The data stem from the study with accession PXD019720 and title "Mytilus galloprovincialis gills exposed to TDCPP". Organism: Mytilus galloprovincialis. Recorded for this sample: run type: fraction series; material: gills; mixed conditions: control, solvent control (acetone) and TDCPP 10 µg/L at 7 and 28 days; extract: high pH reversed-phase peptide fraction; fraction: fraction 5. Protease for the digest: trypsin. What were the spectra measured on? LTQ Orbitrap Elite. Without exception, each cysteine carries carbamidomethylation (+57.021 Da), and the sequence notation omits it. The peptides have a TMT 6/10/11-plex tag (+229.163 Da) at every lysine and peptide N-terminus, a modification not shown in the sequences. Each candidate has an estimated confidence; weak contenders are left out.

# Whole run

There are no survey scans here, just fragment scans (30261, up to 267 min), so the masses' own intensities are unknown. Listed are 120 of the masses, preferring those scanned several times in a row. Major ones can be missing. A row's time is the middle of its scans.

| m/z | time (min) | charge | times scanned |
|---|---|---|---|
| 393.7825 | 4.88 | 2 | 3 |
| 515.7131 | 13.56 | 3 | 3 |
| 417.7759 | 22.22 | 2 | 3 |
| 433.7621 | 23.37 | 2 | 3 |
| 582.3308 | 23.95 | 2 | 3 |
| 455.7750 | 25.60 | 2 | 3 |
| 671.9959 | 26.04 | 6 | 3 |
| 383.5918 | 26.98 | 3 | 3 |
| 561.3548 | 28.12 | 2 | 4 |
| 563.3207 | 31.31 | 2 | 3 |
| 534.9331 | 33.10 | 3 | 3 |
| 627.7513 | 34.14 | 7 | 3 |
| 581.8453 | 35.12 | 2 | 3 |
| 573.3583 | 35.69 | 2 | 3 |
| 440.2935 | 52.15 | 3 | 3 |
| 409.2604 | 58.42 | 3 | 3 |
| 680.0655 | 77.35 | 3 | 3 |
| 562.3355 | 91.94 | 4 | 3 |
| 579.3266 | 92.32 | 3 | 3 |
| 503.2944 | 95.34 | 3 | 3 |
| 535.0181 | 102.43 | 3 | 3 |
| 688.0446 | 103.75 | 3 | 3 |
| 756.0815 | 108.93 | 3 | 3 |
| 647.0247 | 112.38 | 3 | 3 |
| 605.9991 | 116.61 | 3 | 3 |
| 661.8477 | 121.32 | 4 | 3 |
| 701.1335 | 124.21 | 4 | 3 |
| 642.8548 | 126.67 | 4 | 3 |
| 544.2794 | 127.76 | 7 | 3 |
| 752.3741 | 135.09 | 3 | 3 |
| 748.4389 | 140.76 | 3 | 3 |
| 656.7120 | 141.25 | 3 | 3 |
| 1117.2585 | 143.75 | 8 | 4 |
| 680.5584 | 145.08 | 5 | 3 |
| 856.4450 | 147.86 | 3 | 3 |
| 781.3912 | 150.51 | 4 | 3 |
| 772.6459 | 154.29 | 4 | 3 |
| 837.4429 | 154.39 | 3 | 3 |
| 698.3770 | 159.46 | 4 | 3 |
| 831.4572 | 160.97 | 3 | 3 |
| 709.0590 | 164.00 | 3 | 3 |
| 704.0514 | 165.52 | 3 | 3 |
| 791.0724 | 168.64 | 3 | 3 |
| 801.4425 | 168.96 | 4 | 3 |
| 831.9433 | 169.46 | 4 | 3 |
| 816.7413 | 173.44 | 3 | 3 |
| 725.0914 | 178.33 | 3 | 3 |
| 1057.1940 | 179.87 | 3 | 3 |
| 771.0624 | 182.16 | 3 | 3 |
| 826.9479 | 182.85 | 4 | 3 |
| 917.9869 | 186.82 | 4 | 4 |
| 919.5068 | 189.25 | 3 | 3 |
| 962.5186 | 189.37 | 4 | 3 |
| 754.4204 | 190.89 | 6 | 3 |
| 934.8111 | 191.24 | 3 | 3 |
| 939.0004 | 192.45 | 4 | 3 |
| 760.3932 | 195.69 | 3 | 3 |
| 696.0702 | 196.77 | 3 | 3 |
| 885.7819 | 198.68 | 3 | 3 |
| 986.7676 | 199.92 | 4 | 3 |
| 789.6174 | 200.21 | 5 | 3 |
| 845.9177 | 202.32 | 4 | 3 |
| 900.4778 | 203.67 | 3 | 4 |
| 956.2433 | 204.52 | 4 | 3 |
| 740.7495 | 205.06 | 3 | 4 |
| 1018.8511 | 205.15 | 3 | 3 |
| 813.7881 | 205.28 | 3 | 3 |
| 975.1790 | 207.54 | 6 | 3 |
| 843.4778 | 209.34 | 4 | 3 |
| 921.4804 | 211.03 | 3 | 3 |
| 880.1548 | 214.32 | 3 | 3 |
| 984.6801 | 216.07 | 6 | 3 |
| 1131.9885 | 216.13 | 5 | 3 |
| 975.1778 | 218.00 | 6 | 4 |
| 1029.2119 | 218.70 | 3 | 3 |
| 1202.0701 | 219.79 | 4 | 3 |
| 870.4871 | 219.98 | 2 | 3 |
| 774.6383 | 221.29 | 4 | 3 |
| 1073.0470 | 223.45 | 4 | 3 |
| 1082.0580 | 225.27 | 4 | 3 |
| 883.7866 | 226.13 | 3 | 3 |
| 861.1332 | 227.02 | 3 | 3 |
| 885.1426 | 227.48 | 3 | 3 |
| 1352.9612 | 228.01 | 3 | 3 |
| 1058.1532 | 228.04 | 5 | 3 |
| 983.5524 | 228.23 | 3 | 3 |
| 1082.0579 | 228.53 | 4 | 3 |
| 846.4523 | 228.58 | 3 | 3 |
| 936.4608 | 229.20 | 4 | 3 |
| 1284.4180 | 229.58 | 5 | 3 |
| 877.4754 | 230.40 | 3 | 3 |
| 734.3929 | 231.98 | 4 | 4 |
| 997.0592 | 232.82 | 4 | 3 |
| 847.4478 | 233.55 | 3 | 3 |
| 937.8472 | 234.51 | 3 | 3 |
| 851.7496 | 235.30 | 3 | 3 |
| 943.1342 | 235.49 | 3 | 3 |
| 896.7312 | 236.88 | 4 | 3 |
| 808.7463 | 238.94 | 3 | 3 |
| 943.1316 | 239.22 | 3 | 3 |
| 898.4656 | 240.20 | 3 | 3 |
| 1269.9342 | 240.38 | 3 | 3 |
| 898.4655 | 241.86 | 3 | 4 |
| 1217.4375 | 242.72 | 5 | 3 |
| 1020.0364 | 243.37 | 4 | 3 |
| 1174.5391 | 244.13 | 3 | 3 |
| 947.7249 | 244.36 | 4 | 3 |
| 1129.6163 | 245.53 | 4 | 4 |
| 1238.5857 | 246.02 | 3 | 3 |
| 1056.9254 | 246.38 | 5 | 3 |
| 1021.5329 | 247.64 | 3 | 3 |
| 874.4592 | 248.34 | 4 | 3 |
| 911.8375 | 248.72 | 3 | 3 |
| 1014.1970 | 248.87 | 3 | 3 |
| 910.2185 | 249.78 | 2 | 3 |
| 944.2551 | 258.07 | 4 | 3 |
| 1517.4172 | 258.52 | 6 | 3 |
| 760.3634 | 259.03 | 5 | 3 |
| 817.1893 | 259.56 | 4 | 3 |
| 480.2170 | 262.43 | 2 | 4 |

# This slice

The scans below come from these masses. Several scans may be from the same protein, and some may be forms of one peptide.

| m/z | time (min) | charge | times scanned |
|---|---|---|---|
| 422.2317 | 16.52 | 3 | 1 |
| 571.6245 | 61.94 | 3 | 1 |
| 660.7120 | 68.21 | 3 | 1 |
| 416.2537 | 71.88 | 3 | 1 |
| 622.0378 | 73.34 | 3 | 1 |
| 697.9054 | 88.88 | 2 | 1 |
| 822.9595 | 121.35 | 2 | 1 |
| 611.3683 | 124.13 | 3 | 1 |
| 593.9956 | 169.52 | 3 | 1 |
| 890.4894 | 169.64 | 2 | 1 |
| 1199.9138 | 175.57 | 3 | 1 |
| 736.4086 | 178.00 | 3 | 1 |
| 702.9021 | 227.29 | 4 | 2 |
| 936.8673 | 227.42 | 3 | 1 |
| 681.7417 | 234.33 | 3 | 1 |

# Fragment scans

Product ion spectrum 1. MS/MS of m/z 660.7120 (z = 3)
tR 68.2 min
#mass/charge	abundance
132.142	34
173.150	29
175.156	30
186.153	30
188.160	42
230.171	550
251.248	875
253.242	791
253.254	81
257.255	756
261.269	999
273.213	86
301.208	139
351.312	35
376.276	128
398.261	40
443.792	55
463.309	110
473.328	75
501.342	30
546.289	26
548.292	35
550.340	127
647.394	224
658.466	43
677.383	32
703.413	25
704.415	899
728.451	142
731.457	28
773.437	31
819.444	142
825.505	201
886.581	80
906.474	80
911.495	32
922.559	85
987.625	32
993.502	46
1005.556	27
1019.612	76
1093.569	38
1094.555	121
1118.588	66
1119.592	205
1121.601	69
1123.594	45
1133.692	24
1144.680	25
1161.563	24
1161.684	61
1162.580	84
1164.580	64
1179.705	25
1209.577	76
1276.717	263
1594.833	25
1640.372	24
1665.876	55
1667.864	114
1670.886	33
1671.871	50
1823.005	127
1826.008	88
Best hit: AKLDTSSN[Deamidated]GPSSK
Conf.: 99%
Not ruled out: nothing close
From: Microtubule-associated protein 1 (MGAL_10B001951, A0A8B6FCP0)
Peak assignments:
mz,ion
230.17,tag ion
273.21,a1+
301.21,b1+
376.28,y1+
443.79,b4++
463.31,y2+
550.34,y3+
647.39,y4+
658.47,b2+
704.42,y5+
819.44,y6+
886.58,b4+
906.47,y7+
987.63,b5+
993.50,y8+
1094.56,y9+
1133.69,a7+
1161.68,b7+
1209.58,y10+
1276.72,b8+

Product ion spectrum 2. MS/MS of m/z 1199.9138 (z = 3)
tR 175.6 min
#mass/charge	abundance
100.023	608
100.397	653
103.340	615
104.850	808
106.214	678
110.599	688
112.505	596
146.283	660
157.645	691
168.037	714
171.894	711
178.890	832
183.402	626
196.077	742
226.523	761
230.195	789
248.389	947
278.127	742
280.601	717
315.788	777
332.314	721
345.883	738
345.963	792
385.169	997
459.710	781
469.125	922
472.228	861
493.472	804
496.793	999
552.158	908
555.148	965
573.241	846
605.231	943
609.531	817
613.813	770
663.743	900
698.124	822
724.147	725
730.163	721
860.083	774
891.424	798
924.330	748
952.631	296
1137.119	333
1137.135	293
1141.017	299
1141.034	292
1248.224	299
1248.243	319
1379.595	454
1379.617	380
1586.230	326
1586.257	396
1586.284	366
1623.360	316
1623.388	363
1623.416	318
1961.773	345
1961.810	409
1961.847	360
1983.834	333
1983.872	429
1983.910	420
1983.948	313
Best hit: no peptide assigned

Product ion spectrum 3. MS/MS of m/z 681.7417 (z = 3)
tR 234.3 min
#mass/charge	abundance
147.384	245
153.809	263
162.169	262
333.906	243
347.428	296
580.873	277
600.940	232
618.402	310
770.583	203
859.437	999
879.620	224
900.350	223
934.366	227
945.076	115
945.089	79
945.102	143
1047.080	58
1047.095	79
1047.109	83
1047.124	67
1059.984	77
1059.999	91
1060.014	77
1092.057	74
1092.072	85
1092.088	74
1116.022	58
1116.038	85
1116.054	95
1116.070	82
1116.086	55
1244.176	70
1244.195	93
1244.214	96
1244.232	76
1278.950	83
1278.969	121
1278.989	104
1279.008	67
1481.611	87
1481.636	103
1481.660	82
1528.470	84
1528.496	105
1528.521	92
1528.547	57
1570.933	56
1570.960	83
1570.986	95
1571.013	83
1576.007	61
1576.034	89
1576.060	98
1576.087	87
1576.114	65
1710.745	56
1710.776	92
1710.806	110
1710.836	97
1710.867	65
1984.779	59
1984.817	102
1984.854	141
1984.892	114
Best hit: SVNDVDLIVGALLEK
Conf.: 60%
Not ruled out: nothing close
From: Peroxidase (MGAL_10B059459, A0A8B6GSJ9), if the peptide is right
Peak assignments:
mz,ion
618.40,y3+
859.44,b6+

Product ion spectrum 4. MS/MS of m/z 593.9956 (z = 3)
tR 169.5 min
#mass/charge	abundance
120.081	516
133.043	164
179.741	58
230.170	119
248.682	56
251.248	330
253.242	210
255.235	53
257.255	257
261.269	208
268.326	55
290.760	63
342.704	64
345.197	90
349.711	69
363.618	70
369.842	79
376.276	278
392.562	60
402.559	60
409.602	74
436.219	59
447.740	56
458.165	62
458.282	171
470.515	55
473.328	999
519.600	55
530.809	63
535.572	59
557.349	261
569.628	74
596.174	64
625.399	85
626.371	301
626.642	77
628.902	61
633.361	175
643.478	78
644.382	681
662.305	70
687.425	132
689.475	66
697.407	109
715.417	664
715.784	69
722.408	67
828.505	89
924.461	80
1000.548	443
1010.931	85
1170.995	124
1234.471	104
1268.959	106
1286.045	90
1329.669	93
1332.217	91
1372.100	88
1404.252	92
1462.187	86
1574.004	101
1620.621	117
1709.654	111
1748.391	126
Best hit: DLVSAIGDFCPK
Conf.: 99%
Not ruled out: nothing close
From: Malate dehydrogenase (MGAL_10B042068, A0A8B6C2Y2)
Peak assignments:
mz,ion
120.08,immonium F
133.04,immonium C(cam)
230.17,tag ion
345.20,b1+
376.28,y1+
458.28,b2+
473.33,y2+
557.35,b3+
626.37,b4-H2O+
633.36,y3+
644.38,b4+
687.43,a5+
697.41,b5-H2O+
715.42,b5+
828.51,b6+
1000.55,b8+

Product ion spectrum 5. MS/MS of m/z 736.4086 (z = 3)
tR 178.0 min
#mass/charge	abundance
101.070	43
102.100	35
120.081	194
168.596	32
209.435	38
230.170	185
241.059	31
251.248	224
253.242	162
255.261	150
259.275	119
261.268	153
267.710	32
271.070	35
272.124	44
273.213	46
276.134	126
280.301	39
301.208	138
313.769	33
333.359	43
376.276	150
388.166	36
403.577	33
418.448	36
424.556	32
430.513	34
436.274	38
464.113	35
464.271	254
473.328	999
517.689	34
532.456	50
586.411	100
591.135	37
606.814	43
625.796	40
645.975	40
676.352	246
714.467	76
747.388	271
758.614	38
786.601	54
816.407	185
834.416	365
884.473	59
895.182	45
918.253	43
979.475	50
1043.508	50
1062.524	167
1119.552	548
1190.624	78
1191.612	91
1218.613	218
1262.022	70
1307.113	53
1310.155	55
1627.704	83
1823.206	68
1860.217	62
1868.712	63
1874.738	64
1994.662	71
Best hit: AYPDASLDGVFQQLPK
Conf.: 99%
Not ruled out: nothing close
From: Cilia- and flagella-associated protein 61 N-terminal domain-containing protein (MGAL_10B091724, A0A8B6H434)
Peak assignments:
mz,ion
101.07,immonium Q
120.08,immonium F
230.17,tag ion
272.12,DGV internal
273.21,a1+
276.13,FQ internal
301.21,b1+
376.28,y1+
436.27,a2+
464.27,b2+
473.33,y2+
586.41,y3+
676.35,b4+
714.47,y4+
747.39,b5+
816.41,b6-H2O+
834.42,b6+
1062.52,b8+
1119.55,b9+
1190.62,a10+
1218.61,b10+

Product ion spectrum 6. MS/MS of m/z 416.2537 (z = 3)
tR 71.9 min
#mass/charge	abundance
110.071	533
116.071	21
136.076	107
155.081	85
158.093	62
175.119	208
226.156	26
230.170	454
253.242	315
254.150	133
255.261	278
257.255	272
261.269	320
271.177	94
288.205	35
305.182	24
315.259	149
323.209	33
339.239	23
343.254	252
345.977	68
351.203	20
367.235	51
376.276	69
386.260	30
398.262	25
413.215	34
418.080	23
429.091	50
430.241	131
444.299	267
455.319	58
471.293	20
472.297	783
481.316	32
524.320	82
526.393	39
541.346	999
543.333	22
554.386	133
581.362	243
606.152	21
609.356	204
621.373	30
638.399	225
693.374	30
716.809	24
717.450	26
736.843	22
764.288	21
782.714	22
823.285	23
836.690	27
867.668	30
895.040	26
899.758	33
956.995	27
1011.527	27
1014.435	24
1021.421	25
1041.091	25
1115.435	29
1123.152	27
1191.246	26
Best hit: LEHPPGVLR
Conf.: 99%
Not ruled out: nothing close
From: eIF4G (A0A140D2S1)
Peak assignments:
mz,ion
110.07,immonium H
155.08,PG internal
158.09,y1-NH3+
175.12,y1+
230.17,tag ion
254.15,PGV internal
271.18,y5++
288.21,y2+
305.18,b3++
315.26,a1+
343.25,b1+
351.20,PPGV internal
367.24,PGVL internal
472.30,b2+
524.32,y5-NH3+
541.35,y5+
581.36,a3+
609.36,b3+
621.37,y6-NH3+
638.40,y6+

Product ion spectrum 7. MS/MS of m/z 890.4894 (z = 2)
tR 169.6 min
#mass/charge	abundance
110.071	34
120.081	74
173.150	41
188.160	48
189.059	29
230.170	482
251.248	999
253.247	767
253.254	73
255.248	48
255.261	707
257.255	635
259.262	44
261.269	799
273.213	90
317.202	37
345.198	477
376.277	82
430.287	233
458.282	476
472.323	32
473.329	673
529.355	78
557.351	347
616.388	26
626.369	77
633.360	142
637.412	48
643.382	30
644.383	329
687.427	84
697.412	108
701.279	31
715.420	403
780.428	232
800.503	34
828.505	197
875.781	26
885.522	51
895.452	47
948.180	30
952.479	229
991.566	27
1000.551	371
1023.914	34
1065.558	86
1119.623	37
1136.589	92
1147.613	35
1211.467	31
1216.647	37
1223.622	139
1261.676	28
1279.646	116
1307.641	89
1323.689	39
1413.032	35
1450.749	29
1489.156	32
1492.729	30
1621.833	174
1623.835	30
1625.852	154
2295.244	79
The same neutral mass as scan 4, in a different charge state and at about the same time. The peaks in common include that scan's b3+, b4+, b5+, b6+, b8+, y1+, y2+ and y3+.
Best hit: DLVSAIGDFCPK
Conf.: 99%
Not ruled out: nothing close
From: Malate dehydrogenase (MGAL_10B042068, A0A8B6C2Y2)
Peak assignments:
mz,ion
120.08,immonium F
230.17,tag ion
317.20,a1+
345.20,b1+
376.28,y1+
430.29,a2+
458.28,b2+
473.33,y2+
529.36,a3+
557.35,b3+
616.39,a4+
626.37,b4-H2O+
633.36,y3+
644.38,b4+
687.43,a5+
697.41,b5-H2O+
715.42,b5+
780.43,y4+
800.50,a6+
828.51,b6+
885.52,b7+
895.45,y5+
952.48,y6+
1000.55,b8+
1065.56,y7+
1119.62,a9+
1136.59,y8+
1147.61,b9+
1223.62,y9+
1307.64,b10+

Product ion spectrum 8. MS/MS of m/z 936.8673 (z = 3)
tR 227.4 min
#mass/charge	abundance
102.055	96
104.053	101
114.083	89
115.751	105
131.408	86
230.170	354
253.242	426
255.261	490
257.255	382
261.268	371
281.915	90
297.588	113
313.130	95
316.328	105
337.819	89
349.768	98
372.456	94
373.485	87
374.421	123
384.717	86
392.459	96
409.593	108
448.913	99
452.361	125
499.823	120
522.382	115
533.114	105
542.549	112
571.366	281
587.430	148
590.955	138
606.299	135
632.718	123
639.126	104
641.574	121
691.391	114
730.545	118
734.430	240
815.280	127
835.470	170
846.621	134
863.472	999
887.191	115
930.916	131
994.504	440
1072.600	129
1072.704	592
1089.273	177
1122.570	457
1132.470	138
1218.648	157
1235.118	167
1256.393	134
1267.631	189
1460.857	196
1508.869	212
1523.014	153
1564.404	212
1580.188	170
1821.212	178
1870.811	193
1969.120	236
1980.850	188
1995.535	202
Best hit: LIDYEMQLLDAAMPELKK
Conf.: 90%
Not ruled out: nothing close
From: Malate dehydrogenase (MGAL_10B042068, A0A8B6C2Y2)
Peak assignments:
mz,ion
102.06,immonium E
104.05,immonium M
230.17,tag ion
571.37,b3+
734.43,b4+
846.62,y3+
863.47,b5+
994.50,b6+
1072.70,y5+
1122.57,b7+
1460.86,y9+

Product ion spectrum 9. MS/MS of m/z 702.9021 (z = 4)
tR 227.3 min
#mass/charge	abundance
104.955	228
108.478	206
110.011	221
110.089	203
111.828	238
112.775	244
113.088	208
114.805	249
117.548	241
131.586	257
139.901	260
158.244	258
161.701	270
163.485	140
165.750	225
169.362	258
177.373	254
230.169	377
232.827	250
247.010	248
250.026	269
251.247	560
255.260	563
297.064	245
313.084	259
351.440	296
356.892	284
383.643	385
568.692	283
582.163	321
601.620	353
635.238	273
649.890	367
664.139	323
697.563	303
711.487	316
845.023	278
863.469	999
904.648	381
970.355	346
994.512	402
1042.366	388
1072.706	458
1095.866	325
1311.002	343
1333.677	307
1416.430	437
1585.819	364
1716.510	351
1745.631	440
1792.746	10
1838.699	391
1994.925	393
Same neutral mass as scan 8, in a different charge state and at about the same time. Recurring here: scan 8's b5+, b6+ and y5+.
Best hit: LIDYEMQLLDAAMPELKK
Conf.: 60%
Not ruled out: nothing close
From: Malate dehydrogenase (MGAL_10B042068, A0A8B6C2Y2), if the peptide is right
Peak assignments:
mz,ion
230.17,tag ion
863.47,b5+
994.51,b6+
1072.71,y5+

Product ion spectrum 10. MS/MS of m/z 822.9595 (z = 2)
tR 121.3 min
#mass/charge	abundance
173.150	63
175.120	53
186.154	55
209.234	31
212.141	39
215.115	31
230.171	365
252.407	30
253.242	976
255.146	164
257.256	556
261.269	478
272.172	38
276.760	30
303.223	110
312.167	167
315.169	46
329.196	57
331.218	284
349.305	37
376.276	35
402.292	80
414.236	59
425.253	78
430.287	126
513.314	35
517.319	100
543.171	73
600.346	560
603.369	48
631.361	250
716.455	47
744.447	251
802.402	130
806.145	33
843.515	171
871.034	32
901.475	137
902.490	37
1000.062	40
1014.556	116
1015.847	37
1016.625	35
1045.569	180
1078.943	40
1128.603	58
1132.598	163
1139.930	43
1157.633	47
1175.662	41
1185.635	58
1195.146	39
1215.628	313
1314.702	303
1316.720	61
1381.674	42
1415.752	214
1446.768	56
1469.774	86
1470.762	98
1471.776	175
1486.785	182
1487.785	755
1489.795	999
Best hit: TVSNLVSDSALGPR
Conf.: 99%
Not ruled out: nothing close
From: Peroxidase (MGAL_10B059459, A0A8B6GSJ9)
Peak assignments:
mz,ion
175.12,y1+
230.17,tag ion
255.15,y2-NH3+
272.17,y2+
303.22,a1+
312.17,y3-NH3+
315.17,SNL internal
329.20,y3+
331.22,b1+
402.29,a2+
414.24,VSNL internal
425.25,y4-NH3+
430.29,b2+
513.31,y5+
517.32,b3+
600.35,y6+
603.37,a4+
631.36,b4+
716.46,a5+
744.45,b5+
802.40,y8+
843.52,b6+
901.48,y9+
1014.56,y10+
1045.57,b8+
1128.60,y11+
1132.60,b9+
1185.64,b10-H2O+
1215.63,y12+
1314.70,y13+
1316.72,b11+

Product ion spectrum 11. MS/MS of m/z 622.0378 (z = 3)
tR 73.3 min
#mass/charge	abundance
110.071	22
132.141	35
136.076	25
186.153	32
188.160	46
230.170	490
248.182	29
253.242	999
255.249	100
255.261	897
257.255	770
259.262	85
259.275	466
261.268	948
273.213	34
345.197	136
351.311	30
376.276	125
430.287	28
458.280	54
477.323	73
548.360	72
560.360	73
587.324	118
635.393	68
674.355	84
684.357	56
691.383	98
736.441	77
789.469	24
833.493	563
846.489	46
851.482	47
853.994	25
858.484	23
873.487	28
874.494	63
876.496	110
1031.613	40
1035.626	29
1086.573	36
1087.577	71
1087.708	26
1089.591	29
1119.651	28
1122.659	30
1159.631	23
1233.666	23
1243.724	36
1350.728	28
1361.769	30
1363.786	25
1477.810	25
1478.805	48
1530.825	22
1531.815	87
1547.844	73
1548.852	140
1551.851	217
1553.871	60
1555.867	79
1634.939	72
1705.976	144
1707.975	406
Best hit: DLESKPTSATK
Conf.: 99%
Not ruled out: nothing close
From: Microtubule-associated protein 1 (MGAL_10B001951, A0A8B6FCP0)
Peak assignments:
mz,ion
230.17,tag ion
345.20,b1+
376.28,y1+
430.29,a2+
458.28,b2+
477.32,y2+
548.36,y3+
587.32,b3+
635.39,y4+
674.36,b4+
736.44,y5+
833.49,y6+
1031.61,b5+

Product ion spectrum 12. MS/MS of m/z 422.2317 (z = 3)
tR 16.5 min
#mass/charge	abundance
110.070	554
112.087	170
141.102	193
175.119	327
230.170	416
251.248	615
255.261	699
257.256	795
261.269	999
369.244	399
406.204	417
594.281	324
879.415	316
Best hit: RPSTSTGSSR
Conf.: 90%
Not ruled out: nothing close
From: Microtubule-associated protein 1 (MGAL_10B001951, A0A8B6FCP0)
Peak assignments:
mz,ion
112.09,immonium R-NH3
175.12,y1+
230.17,tag ion
406.20,y4+
594.28,y6+
879.42,y9+

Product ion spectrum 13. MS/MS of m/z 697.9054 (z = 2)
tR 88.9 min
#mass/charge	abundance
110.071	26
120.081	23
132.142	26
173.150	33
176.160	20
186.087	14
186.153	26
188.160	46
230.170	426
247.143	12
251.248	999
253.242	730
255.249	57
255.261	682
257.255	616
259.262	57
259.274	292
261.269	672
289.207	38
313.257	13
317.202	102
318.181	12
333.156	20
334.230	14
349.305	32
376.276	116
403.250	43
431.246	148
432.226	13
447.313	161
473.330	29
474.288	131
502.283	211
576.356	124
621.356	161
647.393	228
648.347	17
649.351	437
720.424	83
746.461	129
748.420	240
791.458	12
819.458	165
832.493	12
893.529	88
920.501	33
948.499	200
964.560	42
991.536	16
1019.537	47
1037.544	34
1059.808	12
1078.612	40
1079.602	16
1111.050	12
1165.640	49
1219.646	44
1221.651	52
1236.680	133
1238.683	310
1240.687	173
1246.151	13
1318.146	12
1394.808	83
Best hit: SNAFVAEAK
Conf.: 99%
Not ruled out: nothing close
From: Malate dehydrogenase (MGAL_10B042068, A0A8B6C2Y2)
Peak assignments:
mz,ion
120.08,immonium F
230.17,tag ion
289.21,a1+
317.20,b1+
318.18,AFV internal
333.16,NAF internal
376.28,y1+
403.25,a2+
431.25,b2+
432.23,NAFV internal
447.31,y2+
474.29,a3+
502.28,b3+
576.36,y3+
621.36,a4+
647.39,y4+
649.35,b4+
720.42,a5+
746.46,y5+
748.42,b5+
791.46,a6+
819.46,b6+
893.53,y6+
920.50,a7+
948.50,b7+
964.56,y7+
991.54,a8+
1019.54,b8+
1078.61,y8+
1394.81,parent+

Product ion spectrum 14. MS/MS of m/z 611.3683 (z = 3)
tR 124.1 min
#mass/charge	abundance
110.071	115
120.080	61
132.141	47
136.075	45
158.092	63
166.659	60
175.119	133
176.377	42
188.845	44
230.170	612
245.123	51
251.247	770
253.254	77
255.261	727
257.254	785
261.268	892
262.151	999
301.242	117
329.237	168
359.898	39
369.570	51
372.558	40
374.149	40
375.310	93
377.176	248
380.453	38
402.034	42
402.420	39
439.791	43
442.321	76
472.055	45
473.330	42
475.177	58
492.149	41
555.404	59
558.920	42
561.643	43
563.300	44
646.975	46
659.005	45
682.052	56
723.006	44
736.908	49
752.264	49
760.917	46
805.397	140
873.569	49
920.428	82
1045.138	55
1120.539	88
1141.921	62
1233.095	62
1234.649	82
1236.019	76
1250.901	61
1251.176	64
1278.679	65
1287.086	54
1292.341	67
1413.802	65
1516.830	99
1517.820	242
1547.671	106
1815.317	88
Best hit: VILKDTVLDDSR
Conf.: 99%
Not ruled out: nothing close
From: Vacuolar protein sorting-associated protein 13A/C (MGAL_10B070249, A0A8B6GML2)
Peak assignments:
mz,ion
158.09,y1-NH3+
175.12,y1+
230.17,tag ion
245.12,y2-NH3+
262.15,y2+
301.24,a1+
329.24,b1+
377.18,y3+
442.32,b2+
475.18,y4-NH3+
555.40,b3+
805.40,y7+
920.43,y8+

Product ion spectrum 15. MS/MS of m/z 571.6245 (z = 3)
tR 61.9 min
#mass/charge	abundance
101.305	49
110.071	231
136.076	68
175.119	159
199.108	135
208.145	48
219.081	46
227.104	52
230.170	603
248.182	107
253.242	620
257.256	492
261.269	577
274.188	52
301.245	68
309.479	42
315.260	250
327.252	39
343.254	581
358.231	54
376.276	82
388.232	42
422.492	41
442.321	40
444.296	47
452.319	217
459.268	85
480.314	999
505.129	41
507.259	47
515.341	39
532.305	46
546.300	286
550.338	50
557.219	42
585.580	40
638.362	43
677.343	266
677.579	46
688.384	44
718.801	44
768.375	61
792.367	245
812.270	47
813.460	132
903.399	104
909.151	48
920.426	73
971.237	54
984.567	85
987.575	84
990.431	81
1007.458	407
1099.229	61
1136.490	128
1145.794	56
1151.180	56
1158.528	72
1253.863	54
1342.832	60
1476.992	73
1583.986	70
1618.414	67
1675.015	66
Best hit: IHPESQDMSANVR
Conf.: 99%
Not ruled out: nothing close
From: Vacuolar protein sorting-associated protein 13A/C (MGAL_10B070249, A0A8B6GML2)
Peak assignments:
mz,ion
110.07,immonium H
175.12,y1+
199.11,PE-CO internal
219.08,MS internal
227.10,PE internal
230.17,tag ion
274.19,y2+
315.26,a1+
343.25,b1+
388.23,y3+
452.32,a2+
459.27,y4+
480.31,b2+
546.30,y5+
557.22,PESQD internal
677.34,y6+
792.37,y7+
903.40,y8-NH3+
920.43,y8+
990.43,y9-NH3+
1007.46,y9+

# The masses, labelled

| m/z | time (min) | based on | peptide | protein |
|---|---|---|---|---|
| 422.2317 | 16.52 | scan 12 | RPSTSTGSSR | Microtubule-associated protein 1 (A0A8B6FCP0) |
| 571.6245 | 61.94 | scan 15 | IHPESQDMSANVR | Vacuolar protein sorting-associated protein 13A/C (A0A8B6GML2) |
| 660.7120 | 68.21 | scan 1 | AKLDTSSN[Deamidated]GPSSK | Microtubule-associated protein 1 (A0A8B6FCP0) |
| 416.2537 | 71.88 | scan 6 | LEHPPGVLR | eIF4G (A0A140D2S1) |
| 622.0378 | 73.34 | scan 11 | DLESKPTSATK | Microtubule-associated protein 1 (A0A8B6FCP0) |
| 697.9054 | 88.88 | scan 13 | SNAFVAEAK | Malate dehydrogenase (A0A8B6C2Y2) |
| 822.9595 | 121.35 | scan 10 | TVSNLVSDSALGPR | Peroxidase (A0A8B6GSJ9) |
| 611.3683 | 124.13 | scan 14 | VILKDTVLDDSR | Vacuolar protein sorting-associated protein 13A/C (A0A8B6GML2) |
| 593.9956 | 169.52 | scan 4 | DLVSAIGDFCPK | Malate dehydrogenase (A0A8B6C2Y2) |
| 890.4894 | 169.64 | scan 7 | DLVSAIGDFCPK | Malate dehydrogenase (A0A8B6C2Y2) |
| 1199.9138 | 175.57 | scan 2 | unlabelled | - |
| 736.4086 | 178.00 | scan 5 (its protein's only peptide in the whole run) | AYPDASLDGVFQQLPK | Cilia- and flagella-associated protein 61 N-terminal domain-containing protein (A0A8B6H434) (rests on one peptide) |
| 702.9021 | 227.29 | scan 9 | LIDYEMQLLDAAMPELKK (uncertain) | Malate dehydrogenase (A0A8B6C2Y2), if the peptide is right |
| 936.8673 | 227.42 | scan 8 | LIDYEMQLLDAAMPELKK | Malate dehydrogenase (A0A8B6C2Y2) |
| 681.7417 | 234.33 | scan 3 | SVNDVDLIVGALLEK (uncertain) | Peroxidase (A0A8B6GSJ9), if the peptide is right |

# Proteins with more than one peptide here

- Scans 1, 11 and 12: 3 peptides of Microtubule-associated protein 1 (MGAL_10B001951, A0A8B6FCP0). These scans cover residues 487-497, 1355-1367 and 1392-1401 of its 1529 residues.
- Scans 4, 7, 8 and 13: 3 peptides of Malate dehydrogenase (MGAL_10B042068, A0A8B6C2Y2). These scans cover residues 127-138, 181-189 and 312-329 of its 341 residues. Scan 9 may belong here too.
- Scans 14 and 15: 2 peptides of Vacuolar protein sorting-associated protein 13A/C (MGAL_10B070249, A0A8B6GML2). These scans cover residues 1444-1455 and 1594-1606 of its 2456 residues.